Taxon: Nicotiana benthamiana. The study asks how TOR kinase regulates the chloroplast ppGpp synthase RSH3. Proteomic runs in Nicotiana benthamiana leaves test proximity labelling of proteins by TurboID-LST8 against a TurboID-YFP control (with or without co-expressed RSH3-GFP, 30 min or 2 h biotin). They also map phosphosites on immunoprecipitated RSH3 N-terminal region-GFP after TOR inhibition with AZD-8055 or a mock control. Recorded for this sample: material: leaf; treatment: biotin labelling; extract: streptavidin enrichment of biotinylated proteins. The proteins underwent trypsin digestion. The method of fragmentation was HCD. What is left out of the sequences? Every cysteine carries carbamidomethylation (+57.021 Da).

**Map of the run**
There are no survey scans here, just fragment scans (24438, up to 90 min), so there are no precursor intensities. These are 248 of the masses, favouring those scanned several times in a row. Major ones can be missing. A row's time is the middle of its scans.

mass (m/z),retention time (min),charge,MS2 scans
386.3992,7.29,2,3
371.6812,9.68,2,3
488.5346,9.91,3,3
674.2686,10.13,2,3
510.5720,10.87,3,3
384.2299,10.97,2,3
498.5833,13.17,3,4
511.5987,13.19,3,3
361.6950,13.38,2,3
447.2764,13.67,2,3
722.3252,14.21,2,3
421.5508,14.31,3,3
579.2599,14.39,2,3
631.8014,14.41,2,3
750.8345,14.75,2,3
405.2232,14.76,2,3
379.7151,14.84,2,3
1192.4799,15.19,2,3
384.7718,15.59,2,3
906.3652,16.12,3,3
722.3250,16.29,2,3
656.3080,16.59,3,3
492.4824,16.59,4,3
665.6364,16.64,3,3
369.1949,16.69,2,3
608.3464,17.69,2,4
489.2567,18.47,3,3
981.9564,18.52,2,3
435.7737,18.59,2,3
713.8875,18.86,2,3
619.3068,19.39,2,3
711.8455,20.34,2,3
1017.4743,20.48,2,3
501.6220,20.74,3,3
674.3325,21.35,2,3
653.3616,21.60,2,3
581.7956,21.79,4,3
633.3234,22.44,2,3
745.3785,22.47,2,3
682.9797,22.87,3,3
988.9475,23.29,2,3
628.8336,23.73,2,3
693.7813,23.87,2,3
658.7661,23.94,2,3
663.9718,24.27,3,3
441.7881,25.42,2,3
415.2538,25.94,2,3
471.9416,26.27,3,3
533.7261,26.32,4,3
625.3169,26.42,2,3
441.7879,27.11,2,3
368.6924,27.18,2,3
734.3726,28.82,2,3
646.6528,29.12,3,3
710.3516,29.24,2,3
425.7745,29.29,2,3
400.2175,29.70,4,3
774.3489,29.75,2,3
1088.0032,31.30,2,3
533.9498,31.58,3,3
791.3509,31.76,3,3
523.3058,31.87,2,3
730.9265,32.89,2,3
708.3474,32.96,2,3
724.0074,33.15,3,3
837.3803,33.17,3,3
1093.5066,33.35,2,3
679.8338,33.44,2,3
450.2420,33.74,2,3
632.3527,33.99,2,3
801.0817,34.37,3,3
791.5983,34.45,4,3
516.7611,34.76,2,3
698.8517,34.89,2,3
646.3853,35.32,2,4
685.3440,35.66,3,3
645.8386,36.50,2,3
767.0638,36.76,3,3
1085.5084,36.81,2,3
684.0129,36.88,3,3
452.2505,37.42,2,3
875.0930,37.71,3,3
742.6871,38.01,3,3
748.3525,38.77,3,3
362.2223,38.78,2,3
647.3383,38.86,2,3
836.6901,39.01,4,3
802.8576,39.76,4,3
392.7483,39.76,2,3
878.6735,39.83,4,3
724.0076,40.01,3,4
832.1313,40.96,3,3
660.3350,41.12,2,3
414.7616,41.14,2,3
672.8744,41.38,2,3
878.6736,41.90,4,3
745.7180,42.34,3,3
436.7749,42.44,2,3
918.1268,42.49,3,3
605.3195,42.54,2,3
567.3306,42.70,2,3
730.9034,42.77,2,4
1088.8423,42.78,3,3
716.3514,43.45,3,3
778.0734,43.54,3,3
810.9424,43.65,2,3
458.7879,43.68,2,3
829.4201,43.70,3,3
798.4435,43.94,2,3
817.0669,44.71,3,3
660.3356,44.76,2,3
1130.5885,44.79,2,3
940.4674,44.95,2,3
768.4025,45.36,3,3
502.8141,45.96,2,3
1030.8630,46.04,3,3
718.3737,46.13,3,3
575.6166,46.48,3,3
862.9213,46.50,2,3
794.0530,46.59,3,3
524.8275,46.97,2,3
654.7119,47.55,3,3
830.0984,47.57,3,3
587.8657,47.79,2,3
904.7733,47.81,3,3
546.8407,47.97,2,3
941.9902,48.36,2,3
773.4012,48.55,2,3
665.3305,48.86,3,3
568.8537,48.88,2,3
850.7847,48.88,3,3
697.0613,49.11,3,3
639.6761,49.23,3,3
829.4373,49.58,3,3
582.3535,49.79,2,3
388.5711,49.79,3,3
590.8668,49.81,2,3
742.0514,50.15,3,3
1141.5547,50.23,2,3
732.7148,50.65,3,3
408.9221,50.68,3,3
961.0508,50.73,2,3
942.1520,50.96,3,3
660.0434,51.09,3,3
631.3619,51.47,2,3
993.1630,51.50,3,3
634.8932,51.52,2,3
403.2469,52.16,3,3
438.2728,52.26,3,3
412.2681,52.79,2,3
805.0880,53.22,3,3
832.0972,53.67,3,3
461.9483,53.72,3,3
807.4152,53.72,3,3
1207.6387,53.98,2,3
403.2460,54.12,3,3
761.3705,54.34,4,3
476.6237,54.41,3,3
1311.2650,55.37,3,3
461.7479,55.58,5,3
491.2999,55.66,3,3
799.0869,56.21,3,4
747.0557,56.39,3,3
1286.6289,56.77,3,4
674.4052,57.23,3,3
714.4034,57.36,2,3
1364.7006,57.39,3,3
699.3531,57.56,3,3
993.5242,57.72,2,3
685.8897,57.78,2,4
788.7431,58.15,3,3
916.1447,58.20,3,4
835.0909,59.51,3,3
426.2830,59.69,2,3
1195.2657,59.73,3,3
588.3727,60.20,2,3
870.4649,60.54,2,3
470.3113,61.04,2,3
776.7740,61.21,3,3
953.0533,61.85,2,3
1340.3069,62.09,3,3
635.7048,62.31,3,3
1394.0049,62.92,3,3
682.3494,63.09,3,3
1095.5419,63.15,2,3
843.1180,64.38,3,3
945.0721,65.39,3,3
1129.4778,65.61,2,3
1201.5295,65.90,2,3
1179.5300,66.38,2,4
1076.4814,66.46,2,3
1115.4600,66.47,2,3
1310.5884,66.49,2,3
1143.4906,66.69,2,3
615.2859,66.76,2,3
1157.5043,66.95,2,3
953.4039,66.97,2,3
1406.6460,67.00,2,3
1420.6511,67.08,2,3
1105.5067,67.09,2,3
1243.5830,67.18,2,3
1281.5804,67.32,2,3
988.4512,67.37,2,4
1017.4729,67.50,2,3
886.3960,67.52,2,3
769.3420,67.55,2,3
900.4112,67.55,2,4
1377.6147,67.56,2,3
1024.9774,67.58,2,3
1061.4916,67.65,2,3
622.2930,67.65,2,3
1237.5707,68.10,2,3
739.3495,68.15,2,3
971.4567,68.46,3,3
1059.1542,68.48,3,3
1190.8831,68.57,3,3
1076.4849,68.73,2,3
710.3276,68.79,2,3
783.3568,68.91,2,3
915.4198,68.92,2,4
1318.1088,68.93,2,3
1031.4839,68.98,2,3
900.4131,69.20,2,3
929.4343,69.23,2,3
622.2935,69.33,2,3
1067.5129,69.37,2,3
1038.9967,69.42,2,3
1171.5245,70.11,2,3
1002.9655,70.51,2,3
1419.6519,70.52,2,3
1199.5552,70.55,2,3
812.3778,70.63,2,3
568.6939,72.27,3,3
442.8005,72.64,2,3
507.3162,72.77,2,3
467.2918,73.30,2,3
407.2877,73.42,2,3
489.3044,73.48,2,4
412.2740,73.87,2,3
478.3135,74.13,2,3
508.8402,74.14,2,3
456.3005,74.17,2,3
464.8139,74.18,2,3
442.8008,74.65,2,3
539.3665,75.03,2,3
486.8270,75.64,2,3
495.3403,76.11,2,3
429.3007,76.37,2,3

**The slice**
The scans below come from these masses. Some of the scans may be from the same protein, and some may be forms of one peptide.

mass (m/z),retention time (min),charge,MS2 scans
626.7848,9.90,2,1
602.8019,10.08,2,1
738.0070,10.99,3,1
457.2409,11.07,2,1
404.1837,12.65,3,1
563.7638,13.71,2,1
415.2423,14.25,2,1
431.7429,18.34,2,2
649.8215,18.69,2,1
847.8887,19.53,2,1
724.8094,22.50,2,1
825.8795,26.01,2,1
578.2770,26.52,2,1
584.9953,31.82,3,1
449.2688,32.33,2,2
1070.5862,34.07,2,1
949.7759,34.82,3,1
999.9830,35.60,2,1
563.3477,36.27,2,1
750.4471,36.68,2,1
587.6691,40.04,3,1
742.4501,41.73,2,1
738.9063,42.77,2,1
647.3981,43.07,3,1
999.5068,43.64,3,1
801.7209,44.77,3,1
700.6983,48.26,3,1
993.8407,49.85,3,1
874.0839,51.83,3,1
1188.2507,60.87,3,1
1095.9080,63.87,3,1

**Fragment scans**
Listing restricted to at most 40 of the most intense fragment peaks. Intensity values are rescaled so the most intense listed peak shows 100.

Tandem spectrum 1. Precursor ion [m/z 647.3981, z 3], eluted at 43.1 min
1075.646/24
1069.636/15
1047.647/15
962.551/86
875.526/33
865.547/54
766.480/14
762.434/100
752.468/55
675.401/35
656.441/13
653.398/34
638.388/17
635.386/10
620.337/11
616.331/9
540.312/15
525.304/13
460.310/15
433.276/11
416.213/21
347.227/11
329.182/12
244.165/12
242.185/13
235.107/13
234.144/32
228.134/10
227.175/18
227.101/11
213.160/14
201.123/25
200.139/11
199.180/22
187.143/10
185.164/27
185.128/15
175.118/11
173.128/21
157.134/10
Peak annotations: 234.14 is y2 | 347.23 is y3 | 460.31 is y4 | 675.40 is y6 | 762.43 is y7 | 875.53 is y8 | 962.55 is y9 | 1075.65 is y10 | 213.16 is b2 | 653.40 is b7 | 752.47 is b8 | 865.55 is b9 | 433.28 is b9(2+) | 635.39 is b7-H2O | 1047.65 is b11-H2O | 185.16 is a2 | 173.13 is int. TV-CO | 199.18 is int. LL-CO | 201.12 is int. TV | 227.18 is int. LL | 242.19 is int. LK | 329.18 is int. SQL | 416.21 is int. LSSQ | 525.30 is int. PGGTVL
Suggested sequence: VLKPGGTVLLSLSSQLISK
Assignment confidence: 0.99
Protein: Anamorsin homolog (LOC104229545, A0A1U7X0V1, Nicotiana sylvestris)

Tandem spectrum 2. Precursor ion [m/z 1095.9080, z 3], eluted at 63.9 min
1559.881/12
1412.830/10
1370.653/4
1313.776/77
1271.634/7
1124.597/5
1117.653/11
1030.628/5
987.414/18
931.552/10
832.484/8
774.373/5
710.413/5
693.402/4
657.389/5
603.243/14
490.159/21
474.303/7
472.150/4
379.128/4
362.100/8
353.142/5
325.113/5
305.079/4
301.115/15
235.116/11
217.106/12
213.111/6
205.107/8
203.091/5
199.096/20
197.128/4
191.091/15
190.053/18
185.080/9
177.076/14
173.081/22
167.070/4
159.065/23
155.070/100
Peak annotations: 474.30 is y4 | 832.48 is y8 | 931.55 is y9 | 1030.63 is y10 | 1117.65 is y11 | 1313.78 is y13 | 657.39 is y13(2+) | 1412.83 is y14 | 1559.88 is y15 | 190.05 is b1 | 305.08 is b2 | 362.10 is b3 | 490.16 is b4 | 603.24 is b5 | 987.41 is b10 | 472.15 is b4-H2O | 197.13 is int. VP | 301.12 is int. DGQ
Suggested sequence: (ac)-M(ox)DGQIGGGNVLVLAEDVM(ox)VPVSVVSSAISIVR
Assignment confidence: 0.90
Protein: Anamorsin homolog (LOC104229545, A0A1U7X0V1, Nicotiana sylvestris)

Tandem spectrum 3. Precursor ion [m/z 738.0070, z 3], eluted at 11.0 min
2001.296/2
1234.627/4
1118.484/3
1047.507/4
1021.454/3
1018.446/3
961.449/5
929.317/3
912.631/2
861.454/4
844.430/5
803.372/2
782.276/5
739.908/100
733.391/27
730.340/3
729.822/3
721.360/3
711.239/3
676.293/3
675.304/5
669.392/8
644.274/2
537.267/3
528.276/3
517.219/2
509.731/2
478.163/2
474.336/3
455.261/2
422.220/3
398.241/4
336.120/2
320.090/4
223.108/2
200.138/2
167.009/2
Peak annotations: 200.14 is b2 | 528.28 is b5 | 675.30 is b6 | 803.37 is b7 | 961.45 is b9 | 1018.45 is b10 | 509.73 is b10(2+)
Suggested sequence: KAQEAM(ox)QSAGMDTQ(deam)PVMTAAK via the M+1 peak
Assignment confidence: 0.30
Also possible: KAQEAMQSAGMDTQPVM(ox)TAAK via the M+2 peak [0.25]; KAQEAM(ox)QSAGMDTQPVMTAAK via the M+2 peak [0.05]
Protein: Calcium sensing receptor, chloroplastic (LOC104214141, A0A1U7V6R3, Nicotiana sylvestris), if the peptide is right

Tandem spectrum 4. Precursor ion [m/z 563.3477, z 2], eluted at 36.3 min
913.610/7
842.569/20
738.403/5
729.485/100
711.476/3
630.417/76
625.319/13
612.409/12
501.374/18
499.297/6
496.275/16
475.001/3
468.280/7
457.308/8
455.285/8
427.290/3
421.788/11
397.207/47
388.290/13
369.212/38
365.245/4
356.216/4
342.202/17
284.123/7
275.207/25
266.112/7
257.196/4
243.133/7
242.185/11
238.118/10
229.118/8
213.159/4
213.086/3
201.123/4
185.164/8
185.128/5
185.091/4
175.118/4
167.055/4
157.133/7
Peak annotations: 275.21 is y2 | 388.29 is y3 | 501.37 is y4 | 729.49 is y6 | 365.25 is y6(2+) | 842.57 is y7 | 421.79 is y7(2+) | 284.12 is b3 | 397.21 is b4 | 625.32 is b6 | 738.40 is b7 | 257.20 is y2-H2O | 711.48 is y6-H2O | 266.11 is b3-H2O | 369.21 is a4 | 201.12 is int. LD-CO | 229.12 is int. LD | 242.19 is int. IK | 342.20 is int. LLD | 455.29 is int. LLDL
Suggested sequence: EGPLLDLIKK
Assignment confidence: 0.99
Protein: Interferon-induced guanylate-binding protein 1-like (LOC104213313, A0A1U7VGX1, Nicotiana sylvestris)

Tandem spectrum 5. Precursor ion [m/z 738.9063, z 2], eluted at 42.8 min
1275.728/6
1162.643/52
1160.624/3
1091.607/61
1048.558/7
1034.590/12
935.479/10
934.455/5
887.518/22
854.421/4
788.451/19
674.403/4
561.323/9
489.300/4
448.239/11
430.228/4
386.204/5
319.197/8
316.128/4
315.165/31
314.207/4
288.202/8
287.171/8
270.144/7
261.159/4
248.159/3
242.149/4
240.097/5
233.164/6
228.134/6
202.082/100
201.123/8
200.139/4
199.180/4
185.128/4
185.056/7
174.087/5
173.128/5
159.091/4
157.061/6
Peak annotations: 319.20 is y3 | 448.24 is y4 | 561.32 is y5 | 674.40 is y6 | 788.45 is y7 | 887.52 is y8 | 1034.59 is y9 | 1091.61 is y10 | 1162.64 is y11 | 1275.73 is y12 | 202.08 is b2 | 315.17 is b3 | 386.20 is b4 | 200.14 is y2-H2O | 201.12 is y2-NH3 | 430.23 is y4-H2O | 185.06 is b2-NH3 | 174.09 is a2 | 287.17 is a3 | 185.13 is int. IA | 228.13 is int. NI | 242.15 is int. IAG
Suggested sequence: SNIAGFVNLLETAK
Assignment confidence: 0.99
Protein: UDP-glucuronate 4-epimerase (LOC104231882, A0A1U7WTJ7, Nicotiana sylvestris)

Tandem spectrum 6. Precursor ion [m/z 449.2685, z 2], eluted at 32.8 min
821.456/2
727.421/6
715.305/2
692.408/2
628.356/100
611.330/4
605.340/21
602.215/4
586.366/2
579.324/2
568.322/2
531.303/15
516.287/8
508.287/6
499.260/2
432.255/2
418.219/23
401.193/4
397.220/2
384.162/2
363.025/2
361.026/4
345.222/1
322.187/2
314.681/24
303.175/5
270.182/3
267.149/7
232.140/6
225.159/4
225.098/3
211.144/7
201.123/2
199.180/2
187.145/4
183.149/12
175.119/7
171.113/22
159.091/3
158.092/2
Peak annotations: 175.12 is y1 | 232.14 is y2 | 418.22 is y3 | 531.30 is y4 | 628.36 is y5 | 314.68 is y5(2+) | 727.42 is y6 | 171.11 is b2 | 270.18 is b3 | 158.09 is y1-NH3 | 401.19 is y3-NH3 | 611.33 is y5-NH3 | 183.15 is int. PL-CO | 211.14 is int. PL | 397.22 is int. PLW | 159.09 is W immonium
Suggested sequence: GLVPLWGR
Assignment confidence: 0.70
Also possible: GIVPLWGR [0.30]
Protein: Mitochondrial phosphate carrier protein 3, mitochondrial (LOC104246201, A0A1U7YLZ0, Nicotiana sylvestris)

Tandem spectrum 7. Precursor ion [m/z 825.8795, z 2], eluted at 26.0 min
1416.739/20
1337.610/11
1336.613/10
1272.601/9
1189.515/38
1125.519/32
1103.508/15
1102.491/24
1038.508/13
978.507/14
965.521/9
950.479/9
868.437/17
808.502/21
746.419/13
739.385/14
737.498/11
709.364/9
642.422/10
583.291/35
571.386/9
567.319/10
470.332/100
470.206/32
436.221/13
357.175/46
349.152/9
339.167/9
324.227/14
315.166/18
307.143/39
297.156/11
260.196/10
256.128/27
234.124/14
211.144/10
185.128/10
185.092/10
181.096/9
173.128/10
Peak annotations: 307.14 is y2 | 470.21 is y3 | 583.29 is y4 | 739.39 is y6 | 1102.49 is y9 | 1189.52 is y10 | 315.17 is b3 | 1125.52 is y10-CH4SO | 1272.60 is y11-CH4SO | 297.16 is b3-H2O | 173.13 is a2 | 349.15 is int. SNF
Suggested sequence: LSNFSSM(ox)EGVLYCK
Assignment confidence: 0.99
Protein: Pollen-specific protein SF3-like (LOC104234495, A0A1U7XIS4, Nicotiana sylvestris)

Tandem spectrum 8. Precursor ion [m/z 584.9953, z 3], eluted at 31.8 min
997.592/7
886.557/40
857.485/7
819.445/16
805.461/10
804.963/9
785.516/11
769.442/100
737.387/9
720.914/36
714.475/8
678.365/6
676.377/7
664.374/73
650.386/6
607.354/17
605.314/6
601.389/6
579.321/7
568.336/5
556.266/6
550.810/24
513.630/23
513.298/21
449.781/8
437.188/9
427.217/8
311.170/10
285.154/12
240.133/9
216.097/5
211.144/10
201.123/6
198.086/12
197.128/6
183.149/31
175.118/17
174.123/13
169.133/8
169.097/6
Peak annotations: 175.12 is y1 | 449.78 is y7(2+) | 550.81 is y9(2+) | 607.35 is y10(2+) | 664.37 is y11(2+) | 720.91 is y12(2+) | 769.44 is y13(2+) | 513.30 is y13(3+) | 804.96 is y14(2+) | 216.10 is b3 | 198.09 is b3-H2O | 579.32 is precursor-NH3(3+) | 169.10 is int. AP | 183.15 is int. PI-CO | 201.12 is int. LS | 211.14 is int. PI | 513.63 is y13(3+) isotope | 805.46 is y14(2+) isotope
Suggested sequence: GSAPINLSDRLNQVLR
Assignment confidence: 0.99
Protein: Cellulose synthase (LOC104245471, A0A1U7YBQ4, Nicotiana sylvestris)

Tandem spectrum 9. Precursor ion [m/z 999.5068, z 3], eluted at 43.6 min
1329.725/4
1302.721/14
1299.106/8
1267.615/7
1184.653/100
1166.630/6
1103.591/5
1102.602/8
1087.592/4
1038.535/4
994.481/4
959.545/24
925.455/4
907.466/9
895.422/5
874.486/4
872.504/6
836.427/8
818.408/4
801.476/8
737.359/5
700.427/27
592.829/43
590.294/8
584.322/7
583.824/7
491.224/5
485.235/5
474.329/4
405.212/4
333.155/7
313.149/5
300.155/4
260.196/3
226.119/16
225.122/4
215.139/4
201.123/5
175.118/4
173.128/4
Peak annotations: 260.20 is y2 | 474.33 is y4 | 700.43 is y6 | 801.48 is y7 | 872.50 is y8 | 959.55 is y9 | 1087.59 is y10 | 1184.65 is y11 | 592.83 is y11(2+) | 333.16 is b3 | 491.22 is b5 | 590.29 is b6 | 737.36 is b7 | 836.43 is b8 | 907.47 is b9 | 1166.63 is y11-H2O | 583.82 is y11-H2O(2+) | 584.32 is y11-NH3(2+) | 818.41 is b8-H2O | 215.14 is int. TL | 226.12 is int. PQ | 313.15 is int. PQS | 405.21 is int. SAVF | 485.24 is int. PQSAT
Suggested sequence: FGQSAVFVASTLM(ox)ENGGVPQSATPETLLK via the M+1 peak
Assignment confidence: 0.65
Also possible: FGQSAVFVASTLM(ox)EN(deam)GGVPQSATPETLLK [0.30]
Protein: Cellulose synthase (LOC104245471, A0A1U7YBQ4, Nicotiana sylvestris)

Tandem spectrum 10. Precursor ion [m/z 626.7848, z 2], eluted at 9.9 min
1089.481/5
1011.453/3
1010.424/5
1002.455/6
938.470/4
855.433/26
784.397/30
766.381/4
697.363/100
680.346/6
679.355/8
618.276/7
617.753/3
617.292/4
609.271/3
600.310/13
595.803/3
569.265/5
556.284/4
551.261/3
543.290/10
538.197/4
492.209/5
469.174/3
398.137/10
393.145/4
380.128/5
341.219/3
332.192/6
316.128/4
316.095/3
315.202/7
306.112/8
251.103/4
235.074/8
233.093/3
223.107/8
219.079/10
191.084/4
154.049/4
Peak annotations: 332.19 is y4 | 543.29 is y6 | 600.31 is y7 | 697.36 is y8 | 784.40 is y9 | 855.43 is y10 | 1002.46 is y11 | 1089.48 is y12 | 251.10 is b2 | 398.14 is b3 | 469.17 is b4 | 680.35 is y8-NH3 | 766.38 is y9-H2O | 938.47 is y11-CH4SO | 233.09 is b2-H2O | 380.13 is b3-H2O | 492.21 is b5-CH4SO | 538.20 is b5-H2O | 223.11 is a2 | 618.28 is precursor-NH3(2+) | 191.08 is int. M(ox)A-CO | 219.08 is int. M(ox)A | 235.07 is int. SM(ox) | 306.11 is int. SM(ox)A | 393.15 is int. SM(ox)AS
Suggested sequence: YSM(ox)ASPGPNGGAK
Assignment confidence: 0.99
Protein: Cellulose synthase (LOC104245471, A0A1U7YBQ4, Nicotiana sylvestris)

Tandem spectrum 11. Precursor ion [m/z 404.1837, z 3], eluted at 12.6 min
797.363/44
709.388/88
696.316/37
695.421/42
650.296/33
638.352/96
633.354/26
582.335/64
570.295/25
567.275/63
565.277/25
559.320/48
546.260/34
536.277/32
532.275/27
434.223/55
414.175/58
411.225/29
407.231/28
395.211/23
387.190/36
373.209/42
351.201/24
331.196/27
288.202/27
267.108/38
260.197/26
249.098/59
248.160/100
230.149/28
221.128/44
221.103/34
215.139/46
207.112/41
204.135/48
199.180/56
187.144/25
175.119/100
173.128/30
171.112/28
Peak annotations: 248.16 is y2 | 434.22 is y4 | 650.30 is y6 | 797.36 is y7 | 414.18 is b3 | 230.15 is y2-H2O
Suggested sequence: FEHFSEGETK
Assignment confidence: 0.90
Protein: V-type proton ATPase subunit D-like (LOC104245382, A0A1U7YKD3, Nicotiana sylvestris)

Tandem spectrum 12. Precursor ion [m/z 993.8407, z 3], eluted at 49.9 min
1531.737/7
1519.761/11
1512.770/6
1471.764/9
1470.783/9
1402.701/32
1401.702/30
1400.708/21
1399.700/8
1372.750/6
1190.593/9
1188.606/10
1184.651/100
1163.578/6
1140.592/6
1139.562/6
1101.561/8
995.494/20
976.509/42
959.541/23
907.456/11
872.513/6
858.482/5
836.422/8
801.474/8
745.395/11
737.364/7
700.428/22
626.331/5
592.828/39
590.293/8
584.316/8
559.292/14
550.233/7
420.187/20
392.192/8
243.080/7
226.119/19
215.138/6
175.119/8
Peak annotations: 700.43 is y6 | 801.47 is y7 | 872.51 is y8 | 959.54 is y9 | 1184.65 is y11 | 592.83 is y11(2+) | 420.19 is b4 | 590.29 is b6 | 737.36 is b7 | 836.42 is b8 | 907.46 is b9 | 584.32 is y11-NH3(2+) | 392.19 is a4 | 215.14 is int. TL | 226.12 is int. PQ
Suggested sequence: FGQSAVFVASTLMENGGVPQSATPETLLK
Assignment confidence: 0.90
Protein: Cellulose synthase (LOC104245471, A0A1U7YBQ4, Nicotiana sylvestris)

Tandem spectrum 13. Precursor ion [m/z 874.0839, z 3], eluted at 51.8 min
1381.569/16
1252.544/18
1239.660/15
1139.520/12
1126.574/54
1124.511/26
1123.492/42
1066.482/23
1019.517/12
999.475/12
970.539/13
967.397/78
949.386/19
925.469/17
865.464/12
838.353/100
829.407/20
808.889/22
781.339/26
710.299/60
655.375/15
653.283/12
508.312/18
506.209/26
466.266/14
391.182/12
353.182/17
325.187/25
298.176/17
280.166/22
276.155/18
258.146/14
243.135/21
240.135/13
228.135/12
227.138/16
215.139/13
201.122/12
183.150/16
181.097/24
Peak annotations: 276.16 is y2 | 391.18 is y3 | 506.21 is y4 | 653.28 is y5 | 710.30 is y6 | 781.34 is y7 | 838.35 is y8 | 967.40 is y9 | 1066.48 is y10 | 1123.49 is y11 | 1252.54 is y12 | 1381.57 is y13 | 298.18 is b3 | 508.31 is b5 | 655.38 is b6 | 1126.57 is b10 | 1239.66 is b11 | 258.15 is y2-H2O | 949.39 is y9-H2O | 181.10 is b2-H2O | 280.17 is b3-H2O | 201.12 is int. TV | 215.14 is int. LE-CO | 228.14 is int. NL | 243.14 is int. LE
Suggested sequence: PTVPIFNLEDIEEGVEGAGFDDEK
Assignment confidence: 0.99
Protein: Cellulose synthase (LOC104245471, A0A1U7YBQ4, Nicotiana sylvestris)

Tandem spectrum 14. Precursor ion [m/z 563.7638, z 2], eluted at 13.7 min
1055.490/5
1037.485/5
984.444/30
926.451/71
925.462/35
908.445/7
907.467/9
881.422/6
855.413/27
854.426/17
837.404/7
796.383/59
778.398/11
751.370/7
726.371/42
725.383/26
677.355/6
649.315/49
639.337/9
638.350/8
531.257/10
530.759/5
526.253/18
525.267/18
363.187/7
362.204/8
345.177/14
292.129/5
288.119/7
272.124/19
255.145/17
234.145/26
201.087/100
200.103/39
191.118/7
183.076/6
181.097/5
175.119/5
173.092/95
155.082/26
Peak annotations: 649.32 is y6 | 796.38 is y7 | 984.44 is y9 | 1055.49 is y10 | 200.10 is b3 | 292.13 is int. FSG
Suggested sequence: AAGMFSGTQEK
Assignment confidence: 0.99
Protein: Pollen-specific protein SF3-like (LOC104234495, A0A1U7XIS4, Nicotiana sylvestris)
Likely also present: AEAESLYQSK (2+, m/z 563.28): 201.09 is b2 | 234.15 is y2 | 272.12 is b3 | 362.20 is y3 | 525.27 is y4 | 638.35 is y5 | 725.38 is y6 | 854.43 is y7 | 925.46 is y8

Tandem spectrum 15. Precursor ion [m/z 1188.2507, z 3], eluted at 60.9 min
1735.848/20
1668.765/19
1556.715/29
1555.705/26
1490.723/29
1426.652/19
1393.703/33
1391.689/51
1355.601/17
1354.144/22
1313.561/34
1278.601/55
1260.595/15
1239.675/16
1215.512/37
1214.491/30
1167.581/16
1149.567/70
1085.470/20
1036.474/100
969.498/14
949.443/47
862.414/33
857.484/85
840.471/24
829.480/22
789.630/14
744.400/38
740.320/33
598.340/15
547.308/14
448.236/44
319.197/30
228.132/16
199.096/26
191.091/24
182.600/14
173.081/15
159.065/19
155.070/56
Peak annotations: none made
Suggested sequence: no peptide assigned

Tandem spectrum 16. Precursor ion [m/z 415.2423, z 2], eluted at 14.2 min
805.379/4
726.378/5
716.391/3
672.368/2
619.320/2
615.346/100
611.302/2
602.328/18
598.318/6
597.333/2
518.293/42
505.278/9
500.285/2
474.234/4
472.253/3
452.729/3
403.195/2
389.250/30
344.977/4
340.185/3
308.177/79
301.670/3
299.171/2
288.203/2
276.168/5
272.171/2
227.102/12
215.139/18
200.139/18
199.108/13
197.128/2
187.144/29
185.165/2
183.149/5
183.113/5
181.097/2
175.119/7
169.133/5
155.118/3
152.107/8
Peak annotations: 175.12 is y1 | 276.17 is y2 | 389.25 is y3 | 518.29 is y4 | 615.35 is y5 | 308.18 is y5(2+) | 716.39 is y6 | 215.14 is b2 | 500.29 is y4-H2O | 597.33 is y5-H2O | 598.32 is y5-NH3 | 299.17 is y5-H2O(2+) | 197.13 is b2-H2O | 187.14 is a2 | 181.10 is int. TP-H2O | 199.11 is int. TP | 227.10 is int. PE | 340.19 is int. PEL
Suggested sequence: LTPELTR
Assignment confidence: 0.99
Protein: Pollen-specific protein SF3-like (LOC104234495, A0A1U7XIS4, Nicotiana sylvestris)

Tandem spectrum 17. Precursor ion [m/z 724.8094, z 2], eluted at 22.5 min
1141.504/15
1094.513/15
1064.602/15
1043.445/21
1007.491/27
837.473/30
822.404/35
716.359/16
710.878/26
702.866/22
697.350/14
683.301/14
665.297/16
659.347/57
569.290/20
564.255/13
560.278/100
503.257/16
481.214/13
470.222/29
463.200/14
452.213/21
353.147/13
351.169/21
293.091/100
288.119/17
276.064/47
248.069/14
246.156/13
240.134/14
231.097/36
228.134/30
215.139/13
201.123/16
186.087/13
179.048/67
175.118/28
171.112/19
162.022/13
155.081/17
Peak annotations: 179.05 is y1 | 293.09 is y2 | 463.20 is y4 | 201.12 is b2 | 470.22 is b5 | 569.29 is b6 | 697.35 is b7 | 1043.45 is b10 | 276.06 is y2-NH3 | 240.13 is b3-H2O | 452.21 is b5-H2O
Suggested sequence: VTGPDVQECGINC
Assignment confidence: 0.99
Protein: Cellulose synthase (LOC104245471, A0A1U7YBQ4, Nicotiana sylvestris)

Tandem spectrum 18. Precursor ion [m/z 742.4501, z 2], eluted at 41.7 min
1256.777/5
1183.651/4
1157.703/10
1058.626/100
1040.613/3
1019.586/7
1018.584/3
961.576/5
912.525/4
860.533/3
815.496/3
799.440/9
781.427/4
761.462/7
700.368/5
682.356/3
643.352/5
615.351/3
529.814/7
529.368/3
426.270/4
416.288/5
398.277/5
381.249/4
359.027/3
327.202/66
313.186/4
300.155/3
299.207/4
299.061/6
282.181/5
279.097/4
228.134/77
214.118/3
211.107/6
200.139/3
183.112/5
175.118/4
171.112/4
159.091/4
Peak annotations: 416.29 is y4 | 529.37 is y5 | 761.46 is y7 | 860.53 is y8 | 961.58 is y9 | 1058.63 is y10 | 529.81 is y10(2+) | 1157.70 is y11 | 1256.78 is y12 | 228.13 is b2 | 327.20 is b3 | 426.27 is b4 | 398.28 is y4-H2O | 1040.61 is y10-H2O | 211.11 is b2-NH3 | 200.14 is a2 | 299.21 is a3 | 171.11 is int. LG | 214.12 is int. NV | 313.19 is int. NVV | 643.35 is int. PTVTML
Suggested sequence: LNVVPTVTMLGVIK
Assignment confidence: 0.99
Protein: V-type proton ATPase subunit D-like (LOC104245382, A0A1U7YKD3, Nicotiana sylvestris)

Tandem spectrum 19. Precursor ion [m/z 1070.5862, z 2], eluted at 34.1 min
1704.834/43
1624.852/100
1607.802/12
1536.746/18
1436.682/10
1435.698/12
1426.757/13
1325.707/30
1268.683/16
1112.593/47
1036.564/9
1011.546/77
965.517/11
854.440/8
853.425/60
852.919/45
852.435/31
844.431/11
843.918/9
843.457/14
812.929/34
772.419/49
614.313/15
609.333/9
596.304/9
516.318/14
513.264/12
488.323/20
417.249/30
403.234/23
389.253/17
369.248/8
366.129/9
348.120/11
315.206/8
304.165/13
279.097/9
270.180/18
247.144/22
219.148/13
Peak annotations: none made
Suggested sequence: unassigned

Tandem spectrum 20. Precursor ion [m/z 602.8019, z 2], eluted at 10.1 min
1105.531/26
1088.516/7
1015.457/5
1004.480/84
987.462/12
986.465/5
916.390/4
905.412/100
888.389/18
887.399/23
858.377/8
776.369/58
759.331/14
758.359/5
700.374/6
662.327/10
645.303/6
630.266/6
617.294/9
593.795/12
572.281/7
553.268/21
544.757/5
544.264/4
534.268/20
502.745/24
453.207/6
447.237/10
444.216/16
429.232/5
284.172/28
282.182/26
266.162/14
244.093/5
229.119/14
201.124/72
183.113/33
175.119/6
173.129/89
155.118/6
Peak annotations: 284.17 is y2 | 447.24 is y3 | 534.27 is y4 | 662.33 is y5 | 776.37 is y6 | 905.41 is y7 | 453.21 is y7(2+) | 1004.48 is y8 | 502.75 is y8(2+) | 1105.53 is y9 | 553.27 is y9(2+) | 201.12 is b2 | 429.23 is b4 | 266.16 is y2-H2O | 645.30 is y5-NH3 | 887.40 is y7-H2O | 888.39 is y7-NH3 | 986.47 is y8-H2O | 987.46 is y8-NH3 | 544.26 is y9-H2O(2+) | 544.76 is y9-NH3(2+) | 183.11 is b2-H2O | 282.18 is b3-H2O | 173.13 is a2 | 593.80 is precursor-H2O(2+) | 229.12 is int. VE | 244.09 is int. EN
Suggested sequence: VTVENQSYHK
Assignment confidence: 0.99
Protein: Pollen-specific protein SF3-like (LOC104234495, A0A1U7XIS4, Nicotiana sylvestris)

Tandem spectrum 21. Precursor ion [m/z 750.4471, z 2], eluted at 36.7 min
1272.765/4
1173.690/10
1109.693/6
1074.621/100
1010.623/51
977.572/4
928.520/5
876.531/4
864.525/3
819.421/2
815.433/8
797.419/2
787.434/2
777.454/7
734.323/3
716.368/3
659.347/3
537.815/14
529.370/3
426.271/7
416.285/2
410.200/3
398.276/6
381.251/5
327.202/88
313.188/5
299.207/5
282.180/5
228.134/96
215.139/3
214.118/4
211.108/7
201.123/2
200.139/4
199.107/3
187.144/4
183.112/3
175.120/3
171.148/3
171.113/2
Against scan 18, this peptide measures about 15.99 Da heavier. Shared peaks include that scan's b2, b3, b4, y4 and y5. Moved by the same mass, divided by the ion's charge: that scan's y7 to 777.45, y9 to 977.57, y10 to 1074.62, y10(2+) to 537.82, y11 to 1173.69.
Peak annotations: 416.29 is y4 | 529.37 is y5 | 777.45 is y7 | 977.57 is y9 | 1074.62 is y10 | 537.82 is y10(2+) | 1173.69 is y11 | 1272.77 is y12 | 228.13 is b2 | 327.20 is b3 | 426.27 is b4 | 398.28 is y4-H2O | 1010.62 is y10-CH4SO | 1109.69 is y11-CH4SO | 211.11 is b2-NH3 | 200.14 is a2 | 299.21 is a3 | 171.11 is int. LG | 183.11 is int. TV-H2O | 199.11 is int. PT | 201.12 is int. TV | 214.12 is int. NV | 313.19 is int. NVV | 659.35 is int. PTVTM(ox)L
Suggested sequence: LNVVPTVTM(ox)LGVIK
Assignment confidence: 0.99
Protein: V-type proton ATPase subunit D-like (LOC104245382, A0A1U7YKD3, Nicotiana sylvestris)

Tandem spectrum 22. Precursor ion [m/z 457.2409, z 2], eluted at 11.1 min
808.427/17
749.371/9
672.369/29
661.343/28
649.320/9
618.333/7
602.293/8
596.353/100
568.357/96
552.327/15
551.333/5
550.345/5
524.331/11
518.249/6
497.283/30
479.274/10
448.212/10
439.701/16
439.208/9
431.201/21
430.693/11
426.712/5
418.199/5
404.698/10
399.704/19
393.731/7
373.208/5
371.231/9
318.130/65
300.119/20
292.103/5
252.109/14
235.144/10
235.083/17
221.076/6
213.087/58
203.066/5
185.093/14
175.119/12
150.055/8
Peak annotations: 221.08 is y2 | 318.13 is y3 | 518.25 is y5 | 497.28 is b5 | 596.35 is b6 | 808.43 is b8 | 203.07 is y2-H2O | 300.12 is y3-H2O | 479.27 is b5-H2O | 568.36 is a6
Suggested sequence: RPAATVPDS
Assignment confidence: 0.99
Protein: Pollen-specific protein SF3-like (LOC104234495, A0A1U7XIS4, Nicotiana sylvestris)

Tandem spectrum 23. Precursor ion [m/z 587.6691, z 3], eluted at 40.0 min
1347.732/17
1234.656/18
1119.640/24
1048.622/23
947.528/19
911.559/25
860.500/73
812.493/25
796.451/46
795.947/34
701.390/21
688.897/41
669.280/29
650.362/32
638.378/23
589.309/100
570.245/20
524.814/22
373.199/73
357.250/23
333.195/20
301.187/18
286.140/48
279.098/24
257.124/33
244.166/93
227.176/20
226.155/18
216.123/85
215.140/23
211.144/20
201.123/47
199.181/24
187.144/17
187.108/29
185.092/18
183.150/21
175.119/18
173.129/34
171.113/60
Peak annotations: 244.17 is y2 | 357.25 is y3 | 812.49 is y7 | 911.56 is y8 | 1048.62 is y9 | 524.81 is y9(2+) | 1119.64 is y10 | 638.38 is y12(2+) | 688.90 is y13(2+) | 795.95 is y15(2+) | 171.11 is b2 | 286.14 is b3 | 226.16 is y2-H2O | 796.45 is y15(2+) isotope
Suggested sequence: GLDVTGVAHVINLDLPK
Assignment confidence: 0.99
Protein: RNA helicase (LOC104242700, A0A1U7XYT2, Nicotiana sylvestris)

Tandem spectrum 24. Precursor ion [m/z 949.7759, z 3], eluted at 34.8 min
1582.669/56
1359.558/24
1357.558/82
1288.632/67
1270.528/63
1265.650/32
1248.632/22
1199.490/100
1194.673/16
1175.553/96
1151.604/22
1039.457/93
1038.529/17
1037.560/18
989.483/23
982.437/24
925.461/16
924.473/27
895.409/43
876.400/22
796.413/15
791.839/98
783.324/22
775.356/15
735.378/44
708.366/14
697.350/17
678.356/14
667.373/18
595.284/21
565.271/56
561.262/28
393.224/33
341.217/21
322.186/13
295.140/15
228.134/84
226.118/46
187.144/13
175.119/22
Peak annotations: 175.12 is y1 | 322.19 is y2 | 393.22 is y3 | 565.27 is y5 | 678.36 is y6 | 735.38 is y7 | 895.41 is y8 | 982.44 is y9 | 1039.46 is y10 | 1199.49 is y11 | 1270.53 is y12 | 1357.56 is y13 | 1582.67 is y15 | 791.84 is y15(2+) | 228.13 is b2 | 341.22 is b3 | 667.37 is b7 | 796.41 is b8 | 924.47 is b9 | 1037.56 is b10 | 1151.60 is b11 | 1265.65 is b12 | 783.32 is y15-NH3(2+) | 226.12 is int. PQ
Suggested sequence: VQLGPTAEQLNNPQSACGSCGLGDAFR
Assignment confidence: 0.99
Protein: Anamorsin homolog (LOC104229545, A0A1U7X0V1, Nicotiana sylvestris)

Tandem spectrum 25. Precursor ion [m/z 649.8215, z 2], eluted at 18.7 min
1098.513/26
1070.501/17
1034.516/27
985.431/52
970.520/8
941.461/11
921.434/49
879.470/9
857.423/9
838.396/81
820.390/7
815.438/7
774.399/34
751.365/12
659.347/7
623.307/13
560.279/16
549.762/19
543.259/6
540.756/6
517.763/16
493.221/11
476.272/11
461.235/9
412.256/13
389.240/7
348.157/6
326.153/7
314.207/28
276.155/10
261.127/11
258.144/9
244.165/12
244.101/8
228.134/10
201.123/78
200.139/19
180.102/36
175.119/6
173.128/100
Peak annotations: 276.16 is y2 | 389.24 is y3 | 476.27 is y4 | 623.31 is y5 | 751.37 is y6 | 838.40 is y7 | 985.43 is y8 | 493.22 is y8(2+) | 1098.51 is y9 | 549.76 is y9(2+) | 201.12 is b2 | 314.21 is b3 | 258.14 is y2-H2O | 774.40 is y7-CH4SO | 820.39 is y7-H2O | 921.43 is y8-CH4SO | 1034.52 is y9-CH4SO | 517.76 is y9-CH4SO(2+) | 540.76 is y9-H2O(2+) | 173.13 is a2 | 261.13 is int. LM(ox) | 348.16 is int. LM(ox)S
Suggested sequence: SLLM(ox)SQM(ox)SLEK
Assignment confidence: 0.99
Protein: Cellulose synthase (LOC104245471, A0A1U7YBQ4, Nicotiana sylvestris)

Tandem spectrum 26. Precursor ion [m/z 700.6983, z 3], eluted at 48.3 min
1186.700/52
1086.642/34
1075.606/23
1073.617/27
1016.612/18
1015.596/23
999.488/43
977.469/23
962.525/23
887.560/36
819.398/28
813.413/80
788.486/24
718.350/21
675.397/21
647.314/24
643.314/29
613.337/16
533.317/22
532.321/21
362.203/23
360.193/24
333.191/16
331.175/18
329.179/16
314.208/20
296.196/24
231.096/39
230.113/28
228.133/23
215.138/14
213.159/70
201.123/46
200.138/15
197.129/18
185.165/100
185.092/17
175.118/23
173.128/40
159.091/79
Peak annotations: 643.31 is y5 | 813.41 is y7 | 999.49 is y8 | 213.16 is b2 | 360.19 is b3 | 296.20 is b3-CH4SO | 613.34 is b6-H2O | 185.17 is a2 | 230.11 is int. TGA | 159.09 is W immonium
Suggested sequence: IVM(ox)IGTLTGAQWGIYDAFK
Assignment confidence: 0.90
Protein: Mitochondrial phosphate carrier protein 3, mitochondrial (LOC104246201, A0A1U7YLZ0, Nicotiana sylvestris)
Likely also present: LSIAQVLTVISQK (2+, m/z 700.43): 201.12 is b2 | 314.21 is b3 | 362.20 is y3 | 675.40 is y6 | 788.49 is y7 | 1086.64 is y10

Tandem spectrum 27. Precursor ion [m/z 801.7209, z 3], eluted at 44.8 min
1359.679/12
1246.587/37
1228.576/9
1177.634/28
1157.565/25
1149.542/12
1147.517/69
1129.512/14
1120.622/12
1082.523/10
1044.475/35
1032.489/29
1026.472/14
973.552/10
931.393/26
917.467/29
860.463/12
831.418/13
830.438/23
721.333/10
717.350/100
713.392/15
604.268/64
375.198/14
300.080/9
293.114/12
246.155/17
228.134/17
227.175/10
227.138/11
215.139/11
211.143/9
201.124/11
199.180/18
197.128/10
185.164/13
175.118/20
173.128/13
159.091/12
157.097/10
Peak annotations: 175.12 is y1 | 246.16 is y2 | 375.20 is y3 | 604.27 is y5 | 717.35 is y6 | 830.44 is y7 | 917.47 is y8 | 1032.49 is y9 | 1147.52 is y10 | 1246.59 is y11 | 1359.68 is y12 | 157.10 is b2 | 931.39 is b10 | 1044.48 is b11 | 1157.57 is b12 | 1129.51 is y10-H2O | 1228.58 is y11-H2O | 1026.47 is b11-H2O | 173.13 is int. SL-CO | 199.18 is int. IL-CO | 201.12 is int. SL | 227.18 is int. IL | 228.13 is int. LN
Suggested sequence: GVGDIDASTDILVDDSLLNDEAR
Assignment confidence: 0.99
Protein: Cellulose synthase (LOC104245471, A0A1U7YBQ4, Nicotiana sylvestris)

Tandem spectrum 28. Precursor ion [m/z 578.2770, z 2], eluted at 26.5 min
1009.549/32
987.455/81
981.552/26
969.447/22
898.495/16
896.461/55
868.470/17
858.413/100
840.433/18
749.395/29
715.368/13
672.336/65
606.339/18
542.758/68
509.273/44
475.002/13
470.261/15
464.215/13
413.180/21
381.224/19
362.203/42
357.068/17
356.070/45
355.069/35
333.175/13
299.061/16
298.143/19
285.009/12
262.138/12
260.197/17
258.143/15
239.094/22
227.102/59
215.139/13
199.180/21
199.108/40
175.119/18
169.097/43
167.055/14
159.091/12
Peak annotations: 362.20 is y3 | 509.27 is y4 | 672.34 is y5 | 858.41 is y6 | 987.46 is y7 | 542.76 is y8(2+) | 169.10 is b2 | 298.14 is b3 | 258.14 is y2-NH3 | 969.45 is y7-H2O | 199.11 is int. PE-CO | 227.10 is int. PE | 413.18 is int. PEW | 159.09 is W immonium
Suggested sequence: APEWYFSQK
Assignment confidence: 0.99
Protein: Cellulose synthase (LOC104245471, A0A1U7YBQ4, Nicotiana sylvestris)

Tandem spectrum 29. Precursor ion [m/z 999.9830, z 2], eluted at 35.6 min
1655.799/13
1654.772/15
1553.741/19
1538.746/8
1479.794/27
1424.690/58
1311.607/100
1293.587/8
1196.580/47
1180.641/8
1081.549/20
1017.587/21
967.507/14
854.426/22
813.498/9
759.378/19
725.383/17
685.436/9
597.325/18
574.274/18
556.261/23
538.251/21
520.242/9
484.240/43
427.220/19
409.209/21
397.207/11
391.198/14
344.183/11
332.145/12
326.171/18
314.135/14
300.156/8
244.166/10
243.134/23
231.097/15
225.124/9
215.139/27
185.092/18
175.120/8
Peak annotations: none made
Suggested sequence: unknown

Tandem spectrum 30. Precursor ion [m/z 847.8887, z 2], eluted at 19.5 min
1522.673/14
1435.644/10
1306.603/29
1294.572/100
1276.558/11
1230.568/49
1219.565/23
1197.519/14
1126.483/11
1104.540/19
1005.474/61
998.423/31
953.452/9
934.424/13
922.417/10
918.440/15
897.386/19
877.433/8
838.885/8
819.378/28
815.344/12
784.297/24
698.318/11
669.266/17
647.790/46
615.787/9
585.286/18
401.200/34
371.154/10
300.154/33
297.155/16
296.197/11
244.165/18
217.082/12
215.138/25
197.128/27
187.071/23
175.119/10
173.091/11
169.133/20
Peak annotations: 669.27 is y5 | 784.30 is y6 | 897.39 is y7 | 998.42 is y8 | 1126.48 is y9 | 1197.52 is y10 | 1294.57 is y11 | 647.79 is y11(2+) | 698.32 is y12(2+) | 819.38 is y14(2+) | 187.07 is b2 | 300.15 is b3 | 401.20 is b4 | 934.42 is y8-CH4SO | 1230.57 is y11-CH4SO | 1276.56 is y11-H2O | 615.79 is y11-CH4SO(2+) | 838.89 is precursor-H2O(2+) | 197.13 is int. LT-H2O | 215.14 is int. LT | 297.16 is int. PAQ
Suggested sequence: GELTPAQTLDQM(ox)CSK
Assignment confidence: 0.99
Protein: Calcium sensing receptor, chloroplastic (LOC104214141, A0A1U7V6R3, Nicotiana sylvestris)

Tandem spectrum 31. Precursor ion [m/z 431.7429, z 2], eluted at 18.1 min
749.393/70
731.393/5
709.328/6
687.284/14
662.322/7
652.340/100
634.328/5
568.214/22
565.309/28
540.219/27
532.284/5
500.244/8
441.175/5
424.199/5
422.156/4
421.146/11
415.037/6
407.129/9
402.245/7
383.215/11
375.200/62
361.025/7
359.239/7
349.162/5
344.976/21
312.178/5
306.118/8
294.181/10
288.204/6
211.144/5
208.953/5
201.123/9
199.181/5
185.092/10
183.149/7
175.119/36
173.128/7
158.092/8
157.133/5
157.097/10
Peak annotations: 175.12 is y1 | 288.20 is y2 | 402.25 is y3 | 565.31 is y4 | 652.34 is y5 | 749.39 is y6 | 375.20 is y6(2+) | 211.14 is b2 | 158.09 is y1-NH3 | 634.33 is y5-H2O | 183.15 is a2 | 157.10 is int. PS-CO | 185.09 is int. PS
Suggested sequence: IPSYNLR
Assignment confidence: 0.95
Protein: Omega-6 fatty acid desaturase, chloroplastic isoform X1 (LOC104246884, A0A1U7YPC7, Nicotiana sylvestris)

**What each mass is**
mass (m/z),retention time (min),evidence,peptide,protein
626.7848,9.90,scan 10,YSM(ox)ASPGPNGGAK,Cellulose synthase (A0A1U7YBQ4)
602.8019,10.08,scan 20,VTVENQSYHK,Pollen-specific protein SF3-like (A0A1U7XIS4)
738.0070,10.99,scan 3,KAQEAM(ox)QSAGMDTQ(deam)PVMTAAK via the M+1 peak (only a guess),"Calcium sensing receptor, chloroplastic (A0A1U7V6R3), if the peptide is right"
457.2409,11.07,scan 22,RPAATVPDS,Pollen-specific protein SF3-like (A0A1U7XIS4)
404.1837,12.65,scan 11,FEHFSEGETK,V-type proton ATPase subunit D-like (A0A1U7YKD3)
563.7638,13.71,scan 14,AAGMFSGTQEK,Pollen-specific protein SF3-like (A0A1U7XIS4)
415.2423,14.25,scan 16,LTPELTR,Pollen-specific protein SF3-like (A0A1U7XIS4)
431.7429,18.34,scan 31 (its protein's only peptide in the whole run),IPSYNLR,"Omega-6 fatty acid desaturase, chloroplastic isoform X1 (A0A1U7YPC7) (rests on one peptide)"
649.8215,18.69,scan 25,SLLM(ox)SQM(ox)SLEK,Cellulose synthase (A0A1U7YBQ4)
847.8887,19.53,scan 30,GELTPAQTLDQM(ox)CSK,"Calcium sensing receptor, chloroplastic (A0A1U7V6R3)"
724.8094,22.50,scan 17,VTGPDVQECGINC,Cellulose synthase (A0A1U7YBQ4)
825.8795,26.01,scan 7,LSNFSSM(ox)EGVLYCK,Pollen-specific protein SF3-like (A0A1U7XIS4)
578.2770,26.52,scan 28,APEWYFSQK,Cellulose synthase (A0A1U7YBQ4)
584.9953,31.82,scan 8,GSAPINLSDRLNQVLR,Cellulose synthase (A0A1U7YBQ4)
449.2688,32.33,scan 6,GLVPLWGR (I or L uncertain),"Mitochondrial phosphate carrier protein 3, mitochondrial (A0A1U7YLZ0)"
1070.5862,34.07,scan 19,not assigned,-
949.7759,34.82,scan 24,VQLGPTAEQLNNPQSACGSCGLGDAFR,Anamorsin homolog (A0A1U7X0V1)
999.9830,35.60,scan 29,not assigned,-
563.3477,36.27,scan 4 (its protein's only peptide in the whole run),EGPLLDLIKK,Interferon-induced guanylate-binding protein 1-like (A0A1U7VGX1) (rests on one peptide)
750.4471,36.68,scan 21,LNVVPTVTM(ox)LGVIK,V-type proton ATPase subunit D-like (A0A1U7YKD3)
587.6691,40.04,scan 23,GLDVTGVAHVINLDLPK,RNA helicase (A0A1U7XYT2)
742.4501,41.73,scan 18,LNVVPTVTMLGVIK,V-type proton ATPase subunit D-like (A0A1U7YKD3)
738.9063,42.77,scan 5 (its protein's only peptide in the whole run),SNIAGFVNLLETAK,UDP-glucuronate 4-epimerase (A0A1U7WTJ7) (rests on one peptide)
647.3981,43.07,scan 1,VLKPGGTVLLSLSSQLISK,Anamorsin homolog (A0A1U7X0V1)
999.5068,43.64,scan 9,FGQSAVFVASTLM(ox)ENGGVPQSATPETLLK via the M+1 peak (uncertain),Cellulose synthase (A0A1U7YBQ4)
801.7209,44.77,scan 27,GVGDIDASTDILVDDSLLNDEAR,Cellulose synthase (A0A1U7YBQ4)
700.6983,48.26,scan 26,IVM(ox)IGTLTGAQWGIYDAFK,"Mitochondrial phosphate carrier protein 3, mitochondrial (A0A1U7YLZ0)"
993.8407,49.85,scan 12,FGQSAVFVASTLMENGGVPQSATPETLLK,Cellulose synthase (A0A1U7YBQ4)
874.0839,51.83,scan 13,PTVPIFNLEDIEEGVEGAGFDDEK,Cellulose synthase (A0A1U7YBQ4)
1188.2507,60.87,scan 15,not assigned,-
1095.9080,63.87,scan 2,(ac)-M(ox)DGQIGGGNVLVLAEDVM(ox)VPVSVVSSAISIVR,Anamorsin homolog (A0A1U7X0V1)

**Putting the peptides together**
- Scans 1, 2 and 24: 3 peptides of Anamorsin homolog (LOC104229545, A0A1U7X0V1, Nicotiana sylvestris). These scans cover residues 1-32, 84-102 and 209-235 of its 264 residues.
- Scans 6 and 26: 2 peptides of Mitochondrial phosphate carrier protein 3, mitochondrial (LOC104246201, A0A1U7YLZ0, Nicotiana sylvestris). These scans cover residues 223-230 and 324-342 of its 366 residues.
- Scans 7, 14, 16, 20 and 22: 5 peptides of Pollen-specific protein SF3-like (LOC104234495, A0A1U7XIS4, Nicotiana sylvestris). These scans cover residues 46-59, 86-92, 97-107, 121-130 and 181-189 of its 189 residues.
- Scans 8, 9, 10, 12, 13, 17, 25, 27 and 28: 8 peptides of Cellulose synthase (LOC104245471, A0A1U7YBQ4, Nicotiana sylvestris). These scans cover residues 160-172, 240-262, 433-441, 693-727, 729-757, 813-828 and 1075-1087 of its 1087 residues.
- Scans 11, 18 and 21: 2 peptides of V-type proton ATPase subunit D-like (LOC104245382, A0A1U7YKD3, Nicotiana sylvestris). These scans cover residues 8-21 and 111-120 of its 261 residues.